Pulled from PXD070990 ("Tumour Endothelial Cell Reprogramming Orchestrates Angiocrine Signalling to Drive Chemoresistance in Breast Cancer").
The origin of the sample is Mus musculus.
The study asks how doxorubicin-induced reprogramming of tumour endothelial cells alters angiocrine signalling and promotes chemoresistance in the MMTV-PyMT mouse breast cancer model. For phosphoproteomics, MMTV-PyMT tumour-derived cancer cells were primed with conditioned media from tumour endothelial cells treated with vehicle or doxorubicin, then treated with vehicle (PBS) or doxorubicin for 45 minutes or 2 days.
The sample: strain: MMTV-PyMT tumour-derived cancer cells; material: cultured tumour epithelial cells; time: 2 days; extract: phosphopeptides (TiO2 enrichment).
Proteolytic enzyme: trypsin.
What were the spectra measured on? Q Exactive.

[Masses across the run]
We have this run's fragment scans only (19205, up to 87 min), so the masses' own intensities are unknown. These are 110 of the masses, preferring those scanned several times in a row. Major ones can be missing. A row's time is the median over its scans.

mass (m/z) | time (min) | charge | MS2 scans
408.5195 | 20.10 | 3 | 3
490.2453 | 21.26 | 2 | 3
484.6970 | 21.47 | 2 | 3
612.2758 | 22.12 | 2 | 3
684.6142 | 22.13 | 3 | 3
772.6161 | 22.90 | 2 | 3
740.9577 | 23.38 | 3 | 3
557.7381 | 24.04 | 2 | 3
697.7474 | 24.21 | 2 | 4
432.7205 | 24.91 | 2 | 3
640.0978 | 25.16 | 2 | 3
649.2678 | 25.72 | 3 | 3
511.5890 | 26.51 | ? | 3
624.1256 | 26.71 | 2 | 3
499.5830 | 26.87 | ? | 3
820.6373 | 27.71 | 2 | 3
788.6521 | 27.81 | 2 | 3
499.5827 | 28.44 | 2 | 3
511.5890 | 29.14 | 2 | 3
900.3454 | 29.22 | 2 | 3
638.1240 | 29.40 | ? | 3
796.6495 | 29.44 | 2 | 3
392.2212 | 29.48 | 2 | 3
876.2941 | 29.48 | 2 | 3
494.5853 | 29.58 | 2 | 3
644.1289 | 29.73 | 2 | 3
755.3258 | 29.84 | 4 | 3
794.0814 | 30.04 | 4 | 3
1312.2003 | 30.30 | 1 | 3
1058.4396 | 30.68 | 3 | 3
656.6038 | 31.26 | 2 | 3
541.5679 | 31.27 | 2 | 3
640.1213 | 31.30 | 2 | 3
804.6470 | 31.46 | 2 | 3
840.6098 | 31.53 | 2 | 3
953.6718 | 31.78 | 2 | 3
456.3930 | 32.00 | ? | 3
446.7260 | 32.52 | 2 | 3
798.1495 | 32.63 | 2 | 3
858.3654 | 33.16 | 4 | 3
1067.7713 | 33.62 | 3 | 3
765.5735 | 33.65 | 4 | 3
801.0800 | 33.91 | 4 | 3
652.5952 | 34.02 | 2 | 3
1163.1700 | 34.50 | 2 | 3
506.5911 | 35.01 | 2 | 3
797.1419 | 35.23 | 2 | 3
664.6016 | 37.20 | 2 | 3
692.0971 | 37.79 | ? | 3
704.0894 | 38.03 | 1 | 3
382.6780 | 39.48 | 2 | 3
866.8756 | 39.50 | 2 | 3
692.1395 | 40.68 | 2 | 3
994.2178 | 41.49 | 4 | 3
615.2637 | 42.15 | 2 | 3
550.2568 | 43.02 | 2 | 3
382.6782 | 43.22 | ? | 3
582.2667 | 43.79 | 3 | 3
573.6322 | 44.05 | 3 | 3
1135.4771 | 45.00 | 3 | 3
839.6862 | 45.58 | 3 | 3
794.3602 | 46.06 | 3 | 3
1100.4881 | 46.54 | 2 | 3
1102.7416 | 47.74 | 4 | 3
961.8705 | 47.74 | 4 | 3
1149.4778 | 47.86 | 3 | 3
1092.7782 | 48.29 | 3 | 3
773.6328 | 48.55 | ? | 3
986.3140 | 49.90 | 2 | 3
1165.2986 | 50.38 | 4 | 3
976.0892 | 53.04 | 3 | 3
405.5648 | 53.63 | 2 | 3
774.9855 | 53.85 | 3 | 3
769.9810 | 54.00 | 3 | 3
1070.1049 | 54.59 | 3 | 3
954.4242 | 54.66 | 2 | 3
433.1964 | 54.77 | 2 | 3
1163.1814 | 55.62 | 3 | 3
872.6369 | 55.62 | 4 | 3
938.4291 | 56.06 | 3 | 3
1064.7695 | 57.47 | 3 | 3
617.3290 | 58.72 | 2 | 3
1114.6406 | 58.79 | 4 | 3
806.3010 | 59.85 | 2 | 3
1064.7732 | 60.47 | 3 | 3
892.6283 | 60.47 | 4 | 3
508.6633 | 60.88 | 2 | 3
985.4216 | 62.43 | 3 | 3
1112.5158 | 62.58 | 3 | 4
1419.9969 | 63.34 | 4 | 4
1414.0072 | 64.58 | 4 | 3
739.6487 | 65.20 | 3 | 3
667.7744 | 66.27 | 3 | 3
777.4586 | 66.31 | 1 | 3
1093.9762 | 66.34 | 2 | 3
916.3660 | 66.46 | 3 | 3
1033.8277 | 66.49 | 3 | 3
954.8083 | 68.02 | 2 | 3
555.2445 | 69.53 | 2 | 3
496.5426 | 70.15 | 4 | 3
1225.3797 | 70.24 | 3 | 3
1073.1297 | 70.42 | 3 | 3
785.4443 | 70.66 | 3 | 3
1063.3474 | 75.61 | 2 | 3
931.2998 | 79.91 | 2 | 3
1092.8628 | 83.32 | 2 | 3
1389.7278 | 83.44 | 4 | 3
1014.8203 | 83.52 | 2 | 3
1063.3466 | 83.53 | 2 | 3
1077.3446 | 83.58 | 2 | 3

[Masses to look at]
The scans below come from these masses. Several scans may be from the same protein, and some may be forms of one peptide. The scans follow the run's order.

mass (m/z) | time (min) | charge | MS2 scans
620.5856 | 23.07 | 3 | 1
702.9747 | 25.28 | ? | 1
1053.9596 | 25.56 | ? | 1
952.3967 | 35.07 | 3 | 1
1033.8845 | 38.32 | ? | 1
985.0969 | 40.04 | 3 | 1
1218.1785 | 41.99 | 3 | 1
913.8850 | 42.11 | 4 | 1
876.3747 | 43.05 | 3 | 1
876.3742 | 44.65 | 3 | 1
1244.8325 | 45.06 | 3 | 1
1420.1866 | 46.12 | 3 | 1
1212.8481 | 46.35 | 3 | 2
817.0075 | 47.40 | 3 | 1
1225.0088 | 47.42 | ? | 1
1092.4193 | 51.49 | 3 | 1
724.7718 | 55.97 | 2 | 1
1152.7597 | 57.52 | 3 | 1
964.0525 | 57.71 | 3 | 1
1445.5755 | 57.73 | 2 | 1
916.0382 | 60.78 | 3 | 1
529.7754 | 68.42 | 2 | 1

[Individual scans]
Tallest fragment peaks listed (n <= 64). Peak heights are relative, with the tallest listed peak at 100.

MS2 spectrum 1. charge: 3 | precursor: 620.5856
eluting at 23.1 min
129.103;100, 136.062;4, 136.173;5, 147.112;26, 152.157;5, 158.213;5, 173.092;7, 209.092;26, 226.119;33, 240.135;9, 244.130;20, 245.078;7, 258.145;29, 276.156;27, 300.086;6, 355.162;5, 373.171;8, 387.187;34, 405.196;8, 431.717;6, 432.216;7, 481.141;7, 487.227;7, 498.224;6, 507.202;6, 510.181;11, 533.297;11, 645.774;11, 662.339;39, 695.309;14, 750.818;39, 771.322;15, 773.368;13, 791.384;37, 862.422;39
Ions assigned:
147.112	y1
276.156	y2
405.196	y3
533.297	y4
662.339	y5
791.384	y6
862.422	y7
431.717	y7++
244.130	b2
373.171	b3
129.103	y1-H2O
258.145	y2-H2O
387.187	y3-H2O
773.368	y6-H2O
487.227	y8-H2O++
645.774	y11-H3PO4++
695.309	y12-H3PO4++
226.119	b2-H2O
355.162	b3-H2O
771.322	b7-H3PO4
245.078	internal DE
Putative peptide: DKEVS(+79.97)DDEAEEKEEK, probability 99%

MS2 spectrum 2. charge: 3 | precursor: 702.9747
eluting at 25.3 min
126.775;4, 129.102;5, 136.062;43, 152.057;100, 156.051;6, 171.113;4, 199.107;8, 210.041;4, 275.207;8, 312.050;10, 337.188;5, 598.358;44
Ions assigned:
275.207	y2
598.358	y5
199.107	b2
129.102	y1-H2O
171.113	a2
Putative peptide: TPSPKEEDEEAES(+79.97)PPEKK, probability 35% / TPS(+79.97)PKEEDEEAESPPEKK, probability 20% / another sequence or form, probability 45%
The doubt is over which residue is modified.

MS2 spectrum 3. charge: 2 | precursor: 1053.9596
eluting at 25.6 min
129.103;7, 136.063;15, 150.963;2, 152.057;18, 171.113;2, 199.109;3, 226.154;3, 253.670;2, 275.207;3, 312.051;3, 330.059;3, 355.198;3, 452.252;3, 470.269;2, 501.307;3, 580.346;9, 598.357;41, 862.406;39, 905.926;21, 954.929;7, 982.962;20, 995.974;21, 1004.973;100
Ions assigned:
275.207	y2
501.307	y4
598.357	y5
199.109	b2
129.103	y1-H2O
580.346	y5-H2O
862.406	y15-H3PO4++
905.926	y16-H3PO4++
171.113	a2
1004.973	parent-H3PO4++
226.154	internal PK
355.198	internal PKE
452.252	internal PPEK
Putative peptide: TPSPKEEDEEAES(+79.97)PPEKK, probability 85% / another sequence or form, probability 15%

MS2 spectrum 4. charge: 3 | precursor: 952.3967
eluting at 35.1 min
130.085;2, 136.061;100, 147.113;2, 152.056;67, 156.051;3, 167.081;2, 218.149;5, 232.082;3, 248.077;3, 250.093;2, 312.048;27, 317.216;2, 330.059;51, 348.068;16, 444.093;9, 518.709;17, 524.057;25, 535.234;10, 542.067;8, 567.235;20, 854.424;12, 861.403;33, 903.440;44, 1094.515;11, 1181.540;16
Ions assigned:
147.113	y1
218.149	y2
317.216	y3
1094.515	y10
1181.540	y11
861.403	y17++
130.085	y1-NH3
518.709	b10-H3PO4++
567.235	b11-H3PO4++
Putative peptide: GM(+15.99)HM(+15.99)HQVGGS(+79.97)PPASSTSSC(+57.02)SLTNDVAK, probability 90%

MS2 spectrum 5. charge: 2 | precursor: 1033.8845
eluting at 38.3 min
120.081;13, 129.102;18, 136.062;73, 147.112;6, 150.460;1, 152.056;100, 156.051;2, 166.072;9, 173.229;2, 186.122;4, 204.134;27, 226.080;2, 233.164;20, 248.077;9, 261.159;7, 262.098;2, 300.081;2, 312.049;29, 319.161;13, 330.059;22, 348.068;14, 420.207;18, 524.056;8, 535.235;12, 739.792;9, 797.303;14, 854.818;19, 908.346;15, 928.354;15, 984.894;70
Ions assigned:
147.112	y1
204.134	y2
319.161	y3
420.207	y4
535.235	y5
908.346	y8
261.159	b2
129.102	y1-H2O
186.122	y2-H2O
739.792	y13-H3PO4++
797.303	y14-H3PO4++
854.818	y15-H3PO4++
928.354	y16-H3PO4++
233.164	a2
984.894	parent-H3PO4++
120.081	Imm-F
Putative peptide: LFDDS(+79.97)DEKEDEEDTDGK, probability 99%

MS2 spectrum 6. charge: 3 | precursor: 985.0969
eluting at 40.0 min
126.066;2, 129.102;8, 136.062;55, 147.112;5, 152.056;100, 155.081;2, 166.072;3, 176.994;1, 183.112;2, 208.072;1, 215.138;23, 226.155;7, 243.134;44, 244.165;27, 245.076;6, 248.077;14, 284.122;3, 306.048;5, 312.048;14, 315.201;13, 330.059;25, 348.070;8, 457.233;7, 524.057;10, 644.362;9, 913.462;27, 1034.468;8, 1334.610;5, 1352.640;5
Ions assigned:
147.112	y1
244.165	y2
315.201	y3
644.362	y6
913.462	y9
243.134	b2
457.233	b4
129.102	y1-H2O
226.155	y2-H2O
1352.640	y14-H3PO4
215.138	a2
284.122	internal EPG
Putative peptide: IEVDESNVGSSKEEPGESS(+79.97)PGDETVAPK, probability 65% / IEVDESNVGSSKEEPGES(+79.97)SPGDETVAPK, probability 20% / another sequence or form, probability 15%
The doubt is over which residue is modified.

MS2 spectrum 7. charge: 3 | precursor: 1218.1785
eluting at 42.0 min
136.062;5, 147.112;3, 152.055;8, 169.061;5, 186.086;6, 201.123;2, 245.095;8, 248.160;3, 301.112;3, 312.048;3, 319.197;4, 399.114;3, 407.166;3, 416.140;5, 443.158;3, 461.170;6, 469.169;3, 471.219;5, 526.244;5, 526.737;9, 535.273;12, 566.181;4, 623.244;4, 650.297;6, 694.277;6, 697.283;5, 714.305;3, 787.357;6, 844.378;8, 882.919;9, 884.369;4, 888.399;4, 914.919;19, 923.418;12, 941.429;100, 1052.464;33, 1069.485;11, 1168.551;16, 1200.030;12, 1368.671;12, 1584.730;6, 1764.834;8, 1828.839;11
Ions assigned:
147.112	y1
248.160	y2
319.197	y3
535.273	y5
650.297	y6
787.357	y7
844.378	y8
941.429	y9
471.219	y9++
1069.485	y10
1168.551	y11
1368.671	y13
1584.730	y15
1828.839	y17
914.919	y17++
1200.030	y23++
186.086	b2
714.305	b7
923.418	y9-H2O
1052.464	y10-NH3
526.244	y10-H2O++
526.737	y10-NH3++
1764.834	y17-CH4SO
882.919	y17-CH4SO++
169.061	b2-NH3
469.169	b5-NH3
697.283	b7-NH3
884.369	b9-H2O
201.123	internal LS
245.095	internal PM(+15.99)
301.112	internal NGE
407.166	internal PGHD
416.140	internal NGED
461.170	internal EPM(+15.99)S
623.244	internal PGHDSE
Putative peptide: GQNGEDLSTGGAS(+79.97)PSAEGEPM(+15.99)SESLVQPGHDSEATK, probability 60% / GQNGEDLS(+79.97)TGGASPSAEGEPM(+15.99)SESLVQPGHDSEATK, probability 20% / GQNGEDLST(+79.97)GGASPSAEGEPM(+15.99)SESLVQPGHDSEATK, probability 10%
The doubt is over which residue is modified.

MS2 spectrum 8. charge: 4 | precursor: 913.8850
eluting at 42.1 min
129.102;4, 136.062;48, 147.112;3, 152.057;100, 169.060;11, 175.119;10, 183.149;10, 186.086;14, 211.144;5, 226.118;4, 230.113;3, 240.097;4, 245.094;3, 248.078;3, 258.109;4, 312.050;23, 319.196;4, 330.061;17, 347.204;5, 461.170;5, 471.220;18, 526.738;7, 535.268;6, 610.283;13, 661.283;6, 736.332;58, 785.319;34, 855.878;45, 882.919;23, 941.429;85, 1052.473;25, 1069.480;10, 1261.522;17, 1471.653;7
Ions assigned:
147.112	y1
319.196	y3
535.268	y5
941.429	y9
471.220	y9++
1069.480	y10
610.283	y17+++
186.086	b2
129.102	y1-H2O
526.738	y10-NH3++
169.060	b2-NH3
240.097	internal AEG-H2O
258.109	internal AEG
461.170	internal EPM(+15.99)S
661.283	internal PM(+15.99)SESL
Putative peptide: GQNGEDLSTGGAS(+79.97)PSAEGEPM(+15.99)SESLVQPGHDSEATK, probability 30% / GQNGEDLSTGGASPSAEGEPM(+15.99)SES(+79.97)LVQPGHDSEATK, probability 5% / GQNGEDLSTGGASPS(+79.97)AEGEPM(+15.99)SESLVQPGHDSEATK, probability 5% / GQNGEDLS(+79.97)TGGASPSAEGEPM(+15.99)SESLVQPGHDSEATK, probability 5% / another sequence or form, probability 55%
The doubt is over which residue is modified.

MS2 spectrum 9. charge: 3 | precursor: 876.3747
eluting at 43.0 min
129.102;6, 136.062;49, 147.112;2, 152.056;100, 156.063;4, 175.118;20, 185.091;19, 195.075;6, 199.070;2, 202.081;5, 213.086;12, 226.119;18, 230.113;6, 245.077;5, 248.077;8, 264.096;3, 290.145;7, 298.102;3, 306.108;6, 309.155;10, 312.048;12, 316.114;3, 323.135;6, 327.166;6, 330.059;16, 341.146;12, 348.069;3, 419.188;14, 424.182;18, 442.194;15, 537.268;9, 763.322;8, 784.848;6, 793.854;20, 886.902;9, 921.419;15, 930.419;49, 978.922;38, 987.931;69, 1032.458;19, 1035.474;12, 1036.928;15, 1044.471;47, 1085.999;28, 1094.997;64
Ions assigned:
175.118	y1
290.145	y2
419.188	y3
763.322	y6
1036.928	y18++
213.086	b2
341.146	b3
442.194	b4
1032.458	y9-H3PO4
793.854	y14-H3PO4++
886.902	y16-H3PO4++
930.419	y17-H3PO4++
987.931	y18-H3PO4++
1044.471	y19-H3PO4++
1094.997	y20-H3PO4++
195.075	b2-H2O
323.135	b3-H2O
424.182	b4-H2O
537.268	b5-H2O
185.091	a2
226.119	internal PQ
230.113	internal QT
245.077	internal ED
309.155	internal PQT-H2O
327.166	internal PQT
Putative peptide: DPQTLDSSVGRPEDSS(+79.97)LTQDEDR, probability 65% / DPQTLDSSVGRPEDS(+79.97)SLTQDEDR, probability 30%
The doubt is over which residue is modified.

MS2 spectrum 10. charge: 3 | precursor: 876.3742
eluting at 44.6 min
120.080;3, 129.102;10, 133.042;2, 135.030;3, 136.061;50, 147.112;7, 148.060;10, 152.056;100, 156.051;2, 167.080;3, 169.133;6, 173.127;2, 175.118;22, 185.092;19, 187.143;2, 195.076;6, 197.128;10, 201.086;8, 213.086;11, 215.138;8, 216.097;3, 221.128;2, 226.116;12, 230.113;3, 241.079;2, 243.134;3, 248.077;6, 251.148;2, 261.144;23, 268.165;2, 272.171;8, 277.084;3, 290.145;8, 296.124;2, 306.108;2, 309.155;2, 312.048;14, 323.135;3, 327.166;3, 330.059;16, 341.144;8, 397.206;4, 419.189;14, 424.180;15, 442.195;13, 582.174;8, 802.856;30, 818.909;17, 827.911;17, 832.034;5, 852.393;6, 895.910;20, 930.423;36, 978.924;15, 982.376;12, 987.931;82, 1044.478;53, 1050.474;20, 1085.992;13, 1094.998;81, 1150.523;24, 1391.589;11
Ions assigned:
175.118	y1
290.145	y2
419.189	y3
1050.474	y9
1391.589	y12
802.856	y14++
852.393	y15++
895.910	y16++
213.086	b2
341.144	b3
442.195	b4
930.423	y17-H3PO4++
987.931	y18-H3PO4++
1044.478	y19-H3PO4++
1094.998	y20-H3PO4++
195.076	b2-H2O
323.135	b3-H2O
424.180	b4-H2O
185.092	a2
187.143	internal TL-CO
197.128	internal TL-H2O
215.138	internal TL
226.116	internal PQ
230.113	internal QT
309.155	internal PQT-H2O
327.166	internal PQT
Putative peptide: DPQTLDS(+79.97)SVGRPEDSSLTQDEDR, probability 95%

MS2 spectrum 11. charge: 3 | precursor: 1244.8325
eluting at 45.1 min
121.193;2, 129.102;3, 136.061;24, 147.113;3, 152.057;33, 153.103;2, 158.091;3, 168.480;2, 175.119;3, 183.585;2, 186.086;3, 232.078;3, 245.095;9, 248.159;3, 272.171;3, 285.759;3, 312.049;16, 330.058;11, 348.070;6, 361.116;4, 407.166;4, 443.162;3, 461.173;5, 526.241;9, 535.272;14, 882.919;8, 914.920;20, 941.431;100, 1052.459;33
Ions assigned:
147.113	y1
248.159	y2
535.272	y5
941.431	y9
914.920	y17++
186.086	b2
129.102	y1-H2O
1052.459	y10-NH3
526.241	y10-H2O++
882.919	y17-CH4SO++
158.091	a2
245.095	internal PM(+15.99)
407.166	internal PGHD
Putative peptide: GQNGEDLS(+79.97)TGGAS(+79.97)PSAEGEPM(+15.99)SESLVQPGHDSEATK, probability 20% / GQNGEDLSTGGAS(+79.97)PS(+79.97)AEGEPM(+15.99)SESLVQPGHDSEATK, probability 20% / GQNGEDLST(+79.97)GGAS(+79.97)PSAEGEPM(+15.99)SESLVQPGHDSEATK, probability 10% / GQNGEDLS(+79.97)TGGASPS(+79.97)AEGEPM(+15.99)SESLVQPGHDSEATK, probability 5% / another sequence or form, probability 45%
The doubt is over which residue is modified.

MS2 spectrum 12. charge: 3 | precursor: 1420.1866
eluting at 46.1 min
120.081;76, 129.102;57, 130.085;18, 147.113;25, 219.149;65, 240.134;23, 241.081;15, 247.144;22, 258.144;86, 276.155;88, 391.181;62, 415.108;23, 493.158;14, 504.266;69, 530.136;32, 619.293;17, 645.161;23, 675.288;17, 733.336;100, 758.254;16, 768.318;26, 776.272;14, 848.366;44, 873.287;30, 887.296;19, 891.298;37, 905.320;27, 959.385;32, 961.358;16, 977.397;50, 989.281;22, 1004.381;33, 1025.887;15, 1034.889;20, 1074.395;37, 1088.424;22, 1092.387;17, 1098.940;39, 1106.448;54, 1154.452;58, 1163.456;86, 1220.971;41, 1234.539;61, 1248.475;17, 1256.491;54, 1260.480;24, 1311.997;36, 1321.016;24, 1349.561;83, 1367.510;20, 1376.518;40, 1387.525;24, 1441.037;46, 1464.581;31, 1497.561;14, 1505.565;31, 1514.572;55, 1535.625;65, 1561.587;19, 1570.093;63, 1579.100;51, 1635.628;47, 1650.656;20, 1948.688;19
Ions assigned:
147.113	y1
276.155	y2
391.181	y3
504.266	y4
619.293	y5
733.336	y6
848.366	y7
977.397	y8
1106.448	y9
1234.539	y10
1349.561	y11
675.288	y11++
1464.581	y12
1535.625	y13
768.318	y13++
1650.656	y14
1034.889	y17++
1098.940	y18++
1163.456	y19++
1220.971	y20++
1256.491	y21++
1321.016	y22++
1514.572	y25++
1579.100	y26++
1635.628	y27++
247.144	b2
989.281	b8
129.102	y1-H2O
130.085	y1-NH3
258.144	y2-H2O
959.385	y8-H2O
1088.424	y9-H2O
961.358	y16-H2O++
1025.887	y17-H2O++
1154.452	y19-H2O++
1311.997	y22-H2O++
1376.518	y23-H2O++
1441.037	y24-H2O++
1505.565	y25-H2O++
1570.093	y26-H2O++
776.272	b7-H3PO4
891.298	b8-H3PO4
1004.381	b9-H3PO4
219.149	a2
1387.525	parent-H3PO4+++
493.158	internal FDDD
120.081	Imm-F
Putative peptide: VFDDDS(+79.97)DDIEEEEEADEKEC(+57.02)EDADDKEEDNDIDEK, probability 99%

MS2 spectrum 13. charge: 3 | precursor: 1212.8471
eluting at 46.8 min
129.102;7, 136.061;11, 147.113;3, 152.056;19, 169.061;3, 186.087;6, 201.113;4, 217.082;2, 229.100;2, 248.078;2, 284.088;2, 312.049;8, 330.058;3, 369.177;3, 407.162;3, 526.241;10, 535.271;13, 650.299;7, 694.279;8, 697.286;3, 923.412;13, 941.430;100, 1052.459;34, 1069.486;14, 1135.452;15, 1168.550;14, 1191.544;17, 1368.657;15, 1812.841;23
Ions assigned:
147.113	y1
535.271	y5
650.299	y6
941.430	y9
1069.486	y10
1168.550	y11
1812.841	y17
186.087	b2
129.102	y1-H2O
923.412	y9-H2O
1052.459	y10-NH3
526.241	y10-H2O++
169.061	b2-NH3
217.082	internal SE
229.100	internal PM
Putative peptide: GQNGEDLSTGGAS(+79.97)PSAEGEPMSESLVQPGHDSEATK, probability 55% / GQNGEDLSTGGASPS(+79.97)AEGEPMSESLVQPGHDSEATK, probability 15% / GQNGEDLS(+79.97)TGGASPSAEGEPMSESLVQPGHDSEATK, probability 10% / GQNGEDLST(+79.97)GGASPSAEGEPMSESLVQPGHDSEATK, probability 5%
The doubt is over which residue is modified.

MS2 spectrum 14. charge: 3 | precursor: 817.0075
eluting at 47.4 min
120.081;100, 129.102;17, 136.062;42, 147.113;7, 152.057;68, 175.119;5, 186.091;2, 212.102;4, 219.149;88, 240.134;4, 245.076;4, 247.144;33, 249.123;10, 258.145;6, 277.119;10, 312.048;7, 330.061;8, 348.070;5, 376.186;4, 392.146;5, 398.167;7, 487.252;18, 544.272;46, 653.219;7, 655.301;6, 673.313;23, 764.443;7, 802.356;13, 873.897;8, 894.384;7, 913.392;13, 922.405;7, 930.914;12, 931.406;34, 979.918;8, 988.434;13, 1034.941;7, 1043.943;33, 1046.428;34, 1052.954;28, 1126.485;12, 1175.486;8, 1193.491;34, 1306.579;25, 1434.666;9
Ions assigned:
147.113	y1
487.252	y4
544.272	y5
673.313	y6
802.356	y7
931.406	y8
1046.428	y9
1193.491	y10
1306.579	y11
1434.666	y12
1175.486	y19++
247.144	b2
376.186	b3
129.102	y1-H2O
258.145	y2-H2O
655.301	y6-H2O
913.392	y8-H2O
873.897	y15-H3PO4++
930.914	y16-H3PO4++
988.434	y17-H3PO4++
1052.954	y18-H3PO4++
1126.485	y19-H3PO4++
219.149	a2
212.102	internal PN
245.076	internal ED
249.123	internal FE-CO
277.119	internal FE
392.146	internal FED
398.167	internal EGPN
120.081	Imm-F
Putative peptide: VFEDNS(+79.97)NEKLFDEEEGPNEK, probability 99%

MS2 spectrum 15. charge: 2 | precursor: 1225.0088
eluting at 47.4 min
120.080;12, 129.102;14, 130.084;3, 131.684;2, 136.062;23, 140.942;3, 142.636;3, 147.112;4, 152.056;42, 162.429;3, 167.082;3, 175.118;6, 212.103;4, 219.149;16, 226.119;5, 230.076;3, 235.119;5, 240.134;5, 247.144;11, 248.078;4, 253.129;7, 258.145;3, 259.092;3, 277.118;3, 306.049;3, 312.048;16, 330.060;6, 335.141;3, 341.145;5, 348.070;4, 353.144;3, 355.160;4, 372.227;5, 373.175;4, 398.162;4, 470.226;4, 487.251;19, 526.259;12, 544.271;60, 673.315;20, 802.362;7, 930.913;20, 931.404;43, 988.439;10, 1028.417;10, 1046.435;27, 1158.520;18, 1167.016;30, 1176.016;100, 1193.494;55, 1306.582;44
Same neutral mass as scan 14, at another charge and at about the same time. Recurring here: scan 14's y4, y5, y6, y7, y8, y9, y10 and y11.
Ions assigned:
147.112	y1
487.251	y4
544.271	y5
673.315	y6
802.362	y7
931.404	y8
1046.435	y9
1193.494	y10
1306.582	y11
247.144	b2
129.102	y1-H2O
130.084	y1-NH3
258.145	y2-H2O
373.175	y3-NH3
470.226	y4-NH3
526.259	y5-H2O
1028.417	y9-H2O
930.913	y16-H3PO4++
988.439	y17-H3PO4++
219.149	a2
1176.016	parent-H3PO4++
212.103	internal PN
230.076	internal DN
259.092	internal EE
277.118	internal FE
341.145	internal PNE
120.080	Imm-F
Putative peptide: VFEDNS(+79.97)NEKLFDEEEGPNEK, probability 99%

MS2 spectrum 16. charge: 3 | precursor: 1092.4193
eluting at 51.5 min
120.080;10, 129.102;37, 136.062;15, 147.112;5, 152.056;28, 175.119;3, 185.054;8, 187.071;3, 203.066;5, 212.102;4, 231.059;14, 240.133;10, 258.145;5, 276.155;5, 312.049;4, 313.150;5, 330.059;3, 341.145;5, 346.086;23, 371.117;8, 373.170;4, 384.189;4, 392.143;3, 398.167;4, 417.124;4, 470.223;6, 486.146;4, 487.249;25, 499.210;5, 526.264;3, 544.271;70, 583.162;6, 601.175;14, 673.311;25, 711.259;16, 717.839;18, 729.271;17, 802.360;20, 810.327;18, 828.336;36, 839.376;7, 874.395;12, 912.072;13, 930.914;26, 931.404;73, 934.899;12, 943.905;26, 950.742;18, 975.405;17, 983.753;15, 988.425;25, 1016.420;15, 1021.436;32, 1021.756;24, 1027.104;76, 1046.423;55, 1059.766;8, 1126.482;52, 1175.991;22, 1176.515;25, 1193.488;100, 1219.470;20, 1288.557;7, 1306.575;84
Against scan 15, this peptide measures about 826.23 Da heavier. Recurring here: that scan's y4, y5, y6, y7, y8, y9, y10 and y11.
Ions assigned:
147.112	y1
276.155	y2
487.249	y4
544.271	y5
673.311	y6
802.360	y7
931.404	y8
1046.423	y9
1193.488	y10
1306.575	y11
717.839	y12++
839.376	y14++
231.059	b2
346.086	b3
417.124	b4
129.102	y1-H2O
258.145	y2-H2O
373.170	y3-NH3
470.223	y4-NH3
526.264	y5-H2O
1288.557	y11-H2O
930.914	y16-H3PO4++
988.425	y17-H3PO4++
1126.482	y19-H3PO4++
486.146	b5-H3PO4
601.175	b6-H3PO4
729.271	b7-H3PO4
828.336	b8-H3PO4
975.405	b9-H3PO4
1219.470	b11-H3PO4
203.066	a2
1059.766	parent-H3PO4+++
187.071	internal DA
212.102	internal PN
341.145	internal PNE
392.143	internal FED
398.167	internal EGPN
120.080	Imm-F
Putative peptide: DDDAS(+79.97)DKVFEDNS(+79.97)NEKLFDEEEGPNEK, probability 99%

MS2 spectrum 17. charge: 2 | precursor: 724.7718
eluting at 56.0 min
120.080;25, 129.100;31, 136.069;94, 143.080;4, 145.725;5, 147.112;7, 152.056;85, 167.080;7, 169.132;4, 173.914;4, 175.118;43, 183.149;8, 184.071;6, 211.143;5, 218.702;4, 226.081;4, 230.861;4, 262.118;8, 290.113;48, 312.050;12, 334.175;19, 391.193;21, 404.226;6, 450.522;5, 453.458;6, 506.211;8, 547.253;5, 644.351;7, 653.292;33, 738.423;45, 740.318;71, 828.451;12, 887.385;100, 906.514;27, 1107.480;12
Ions assigned:
175.118	y1
391.193	y3
653.292	y5
740.318	y6
887.385	y7
1107.480	y9
120.080	Imm-F
Putative peptide: S(+79.97)SSGYFSFDTDR, probability 40% / SS(+79.97)SGYFSFDTDR, probability 30% / SSS(+79.97)GYFSFDTDR, probability 25%
The doubt is over which residue is modified.

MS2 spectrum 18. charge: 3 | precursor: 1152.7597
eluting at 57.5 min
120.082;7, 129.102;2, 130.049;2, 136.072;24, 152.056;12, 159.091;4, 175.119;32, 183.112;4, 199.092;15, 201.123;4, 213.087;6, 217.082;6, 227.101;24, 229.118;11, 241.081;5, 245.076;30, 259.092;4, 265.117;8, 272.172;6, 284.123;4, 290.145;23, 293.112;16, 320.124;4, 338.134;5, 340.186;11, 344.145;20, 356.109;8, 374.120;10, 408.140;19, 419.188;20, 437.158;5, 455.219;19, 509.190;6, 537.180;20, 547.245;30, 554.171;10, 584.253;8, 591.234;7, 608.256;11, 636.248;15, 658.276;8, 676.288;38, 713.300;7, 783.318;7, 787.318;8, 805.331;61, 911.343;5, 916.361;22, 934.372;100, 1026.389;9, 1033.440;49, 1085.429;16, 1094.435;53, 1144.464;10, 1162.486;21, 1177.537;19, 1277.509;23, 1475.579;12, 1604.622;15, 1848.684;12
Ions assigned:
175.119	y1
290.145	y2
419.188	y3
547.245	y4
676.288	y5
805.331	y6
934.372	y7
1033.440	y8
1162.486	y9
1277.509	y10
293.112	b2
408.140	b3
537.180	b4
636.248	b5
783.318	b6
658.276	y5-H2O
787.318	y6-H2O
916.361	y7-H2O
1144.464	y9-H2O
1475.579	y12-H3PO4
1604.622	y13-H3PO4
1848.684	y15-H3PO4
1094.435	y18-H3PO4++
265.117	a2
509.190	a4
608.256	a5
201.123	internal EV-CO
217.082	internal SE
227.101	internal EP
229.118	internal EV
241.081	internal EE-H2O
245.076	internal ED
259.092	internal EE
320.124	internal FGD
340.186	internal PEL
344.145	internal DEV
356.109	internal EDE-H2O
374.120	internal EDE
584.253	internal PELDE
713.300	internal PELDEE
120.082	Imm-F
Putative peptide: YEDEVFGDSEPELDEES(+79.97)EDEVEEEQEDR, probability 99%

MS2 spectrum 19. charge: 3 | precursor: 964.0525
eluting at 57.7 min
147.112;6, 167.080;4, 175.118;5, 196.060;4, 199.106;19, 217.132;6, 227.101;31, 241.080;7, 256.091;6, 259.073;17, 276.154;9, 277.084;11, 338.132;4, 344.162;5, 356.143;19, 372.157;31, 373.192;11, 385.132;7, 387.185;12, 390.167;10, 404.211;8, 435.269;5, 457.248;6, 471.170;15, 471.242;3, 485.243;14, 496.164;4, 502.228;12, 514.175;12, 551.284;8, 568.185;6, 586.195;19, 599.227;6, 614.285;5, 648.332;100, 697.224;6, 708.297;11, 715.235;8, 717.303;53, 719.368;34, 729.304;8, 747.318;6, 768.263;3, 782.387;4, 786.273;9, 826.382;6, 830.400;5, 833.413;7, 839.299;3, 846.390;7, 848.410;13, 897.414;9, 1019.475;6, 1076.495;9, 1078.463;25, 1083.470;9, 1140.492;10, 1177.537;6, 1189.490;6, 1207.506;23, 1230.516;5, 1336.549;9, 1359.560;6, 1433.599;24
Ions assigned:
147.112	y1
276.154	y2
404.211	y3
551.284	y4
648.332	y5
719.368	y6
848.410	y7
1078.463	y9
1207.506	y10
1336.549	y11
1433.599	y12
717.303	y12++
277.084	b2
390.167	b3
747.318	b6
846.390	b7
387.185	y3-NH3
830.400	y7-H2O
1189.490	y10-H2O
708.297	y12-H2O++
259.073	b2-H2O
372.157	b3-H2O
485.243	b4-H2O
614.285	b5-H2O
729.304	b6-H2O
782.387	b7-CH4SO
1230.516	b11-H3PO4
1359.560	b12-H3PO4
199.106	internal EP-CO
227.101	internal EP
338.132	internal EEP-H2O
356.143	internal EEP
471.170	internal PEED
471.242	internal LLED
502.228	internal PFQE
586.195	internal PEEDD
715.235	internal PEEDDE
Putative peptide: EM(+15.99)LLEDVGS(+79.97)EEEPEEDDEAPFQEK, probability 99%

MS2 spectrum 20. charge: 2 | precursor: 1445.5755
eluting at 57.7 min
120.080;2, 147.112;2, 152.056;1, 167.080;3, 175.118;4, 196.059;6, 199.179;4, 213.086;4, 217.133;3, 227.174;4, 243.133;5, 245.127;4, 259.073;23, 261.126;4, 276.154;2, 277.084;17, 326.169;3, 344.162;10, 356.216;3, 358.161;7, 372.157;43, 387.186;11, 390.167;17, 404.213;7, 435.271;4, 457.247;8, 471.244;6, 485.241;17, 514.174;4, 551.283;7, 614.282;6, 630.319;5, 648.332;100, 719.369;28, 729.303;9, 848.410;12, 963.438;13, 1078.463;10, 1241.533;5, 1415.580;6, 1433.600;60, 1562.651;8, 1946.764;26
The same neutral mass as scan 19, at another charge and at about the same time. The peaks in common include that scan's y2, y3, y4, y5, y6, y7, y9 and y12.
Ions assigned:
147.112	y1
276.154	y2
404.213	y3
551.283	y4
648.332	y5
719.369	y6
848.410	y7
963.438	y8
1078.463	y9
1433.600	y12
1562.651	y13
277.084	b2
390.167	b3
387.186	y3-NH3
630.319	y5-H2O
1415.580	y12-H2O
1946.764	y17-H3PO4
213.086	b2-CH4SO
259.073	b2-H2O
326.169	b3-CH4SO
372.157	b3-H2O
485.241	b4-H2O
614.282	b5-H2O
729.303	b6-H2O
199.179	internal LL-CO
217.133	internal PF-CO
227.174	internal LL
243.133	internal LE
245.127	internal PF
261.126	internal M(+15.99)L
356.216	internal LLE
358.161	internal LED
471.244	internal LLED
120.080	Imm-F
Putative peptide: EM(+15.99)LLEDVGS(+79.97)EEEPEEDDEAPFQEK, probability 99%

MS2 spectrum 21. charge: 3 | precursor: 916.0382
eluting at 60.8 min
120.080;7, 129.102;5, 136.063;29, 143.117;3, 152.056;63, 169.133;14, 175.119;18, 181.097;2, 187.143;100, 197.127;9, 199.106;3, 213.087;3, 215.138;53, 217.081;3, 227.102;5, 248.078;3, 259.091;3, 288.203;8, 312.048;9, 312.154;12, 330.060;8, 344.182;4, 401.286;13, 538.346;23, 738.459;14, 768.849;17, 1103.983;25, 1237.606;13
Ions assigned:
175.119	y1
288.203	y2
401.286	y3
538.346	y4
738.459	y6
215.138	b2
344.182	b3
1237.606	y11-H3PO4
197.127	b2-H2O
187.143	a2
199.106	internal EP-CO
217.081	internal DT
227.102	internal EP
259.091	internal EE
312.154	internal PVD
Putative peptide: TLEPVDTEEDS(+79.97)DAS(+79.97)DEDSLHLLR, probability 45% / TLEPVDT(+79.97)EEDSDAS(+79.97)DEDSLHLLR, probability 35% / TLEPVDT(+79.97)EEDS(+79.97)DASDEDSLHLLR, probability 5% / another sequence or form, probability 15%
The doubt is over which residue is modified.

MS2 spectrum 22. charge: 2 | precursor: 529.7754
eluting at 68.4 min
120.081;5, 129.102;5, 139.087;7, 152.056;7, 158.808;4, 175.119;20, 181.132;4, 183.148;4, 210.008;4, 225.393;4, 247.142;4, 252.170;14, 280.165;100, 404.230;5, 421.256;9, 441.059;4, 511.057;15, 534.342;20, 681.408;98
Ions assigned:
175.119	y1
421.256	y3
534.342	y4
681.408	y5
404.230	y3-NH3
280.165	b3-H3PO4
247.142	internal FV
120.081	Imm-F
Putative peptide: S(+79.97)PLFIFVR, probability 99%

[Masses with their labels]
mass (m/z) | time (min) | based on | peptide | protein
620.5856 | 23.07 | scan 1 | DKEVS(+79.97)DDEAEEKEEK | Hsp90aa1
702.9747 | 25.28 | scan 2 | TPSPKEEDEEAES(+79.97)PPEKK (only a guess) | Nucks1, if the peptide is right
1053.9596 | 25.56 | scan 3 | TPSPKEEDEEAES(+79.97)PPEKK | Nucks1
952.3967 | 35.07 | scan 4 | GM(+15.99)HM(+15.99)HQVGGS(+79.97)PPASSTSSC(+57.02)SLTNDVAK | Rptor
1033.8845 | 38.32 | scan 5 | LFDDS(+79.97)DEKEDEEDTDGK | Htatsf1
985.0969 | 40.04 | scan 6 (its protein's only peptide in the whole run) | IEVDESNVGSSKEEPGESS(+79.97)PGDETVAPK (site uncertain) | Zhx1 (rests on one peptide)
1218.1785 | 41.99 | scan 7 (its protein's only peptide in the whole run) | GQNGEDLSTGGAS(+79.97)PSAEGEPM(+15.99)SESLVQPGHDSEATK (site uncertain) | Hexim1 (rests on one peptide)
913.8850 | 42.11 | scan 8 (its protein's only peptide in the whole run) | GQNGEDLSTGGAS(+79.97)PSAEGEPM(+15.99)SESLVQPGHDSEATK (only a guess) | Hexim1, if the peptide is right (rests on one peptide)
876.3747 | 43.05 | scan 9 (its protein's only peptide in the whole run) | DPQTLDSSVGRPEDSS(+79.97)LTQDEDR (site uncertain) | Csf1 (rests on one peptide)
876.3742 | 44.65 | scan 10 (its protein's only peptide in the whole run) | DPQTLDS(+79.97)SVGRPEDSSLTQDEDR | Csf1 (rests on one peptide)
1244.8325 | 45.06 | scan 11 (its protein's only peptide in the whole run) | GQNGEDLS(+79.97)TGGAS(+79.97)PSAEGEPM(+15.99)SESLVQPGHDSEATK (only a guess) | Hexim1, if the peptide is right (rests on one peptide)
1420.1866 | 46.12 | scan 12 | VFDDDS(+79.97)DDIEEEEEADEKEC(+57.02)EDADDKEEDNDIDEK | Htatsf1
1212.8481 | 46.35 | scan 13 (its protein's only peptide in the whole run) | GQNGEDLSTGGAS(+79.97)PSAEGEPMSESLVQPGHDSEATK (site uncertain) | Hexim1 (rests on one peptide)
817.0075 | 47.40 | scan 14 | VFEDNS(+79.97)NEKLFDEEEGPNEK | Htatsf1
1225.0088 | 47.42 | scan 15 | VFEDNS(+79.97)NEKLFDEEEGPNEK | Htatsf1
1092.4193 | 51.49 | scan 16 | DDDAS(+79.97)DKVFEDNS(+79.97)NEKLFDEEEGPNEK | Htatsf1
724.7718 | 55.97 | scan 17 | S(+79.97)SSGYFSFDTDR (site uncertain) | Bcl2l11
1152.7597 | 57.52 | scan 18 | YEDEVFGDSEPELDEES(+79.97)EDEVEEEQEDR | G3bp2
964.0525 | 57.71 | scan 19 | EM(+15.99)LLEDVGS(+79.97)EEEPEEDDEAPFQEK | Nucks1
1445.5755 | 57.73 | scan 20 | EM(+15.99)LLEDVGS(+79.97)EEEPEEDDEAPFQEK | Nucks1
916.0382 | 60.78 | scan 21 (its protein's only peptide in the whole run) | TLEPVDTEEDS(+79.97)DAS(+79.97)DEDSLHLLR (site uncertain) | Pwp2 (rests on one peptide)
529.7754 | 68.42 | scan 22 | S(+79.97)PLFIFVR | Bcl2l11

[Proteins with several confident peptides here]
- Scans 3, 19 and 20: 2 peptides of Nuclear ubiquitous casein and cyclin-dependent kinase substrate 1 (Nucks1, Q80XU3). These scans cover residues 105-128 and 202-219 of its 234 residues. Scan 2 may belong here too.
- Scans 5, 12, 14, 15 and 16: 4 peptides of 17S U2 SnRNP complex component HTATSF1 (Htatsf1, Q8BGC0). These scans cover residues 640-691 and 693-719 of its 757 residues.
- Scans 17 and 22: 2 peptides of Bcl-2-like protein 11 (Bcl2l11, O54918). These scans cover residues 73-80 and 88-99 of its 196 residues.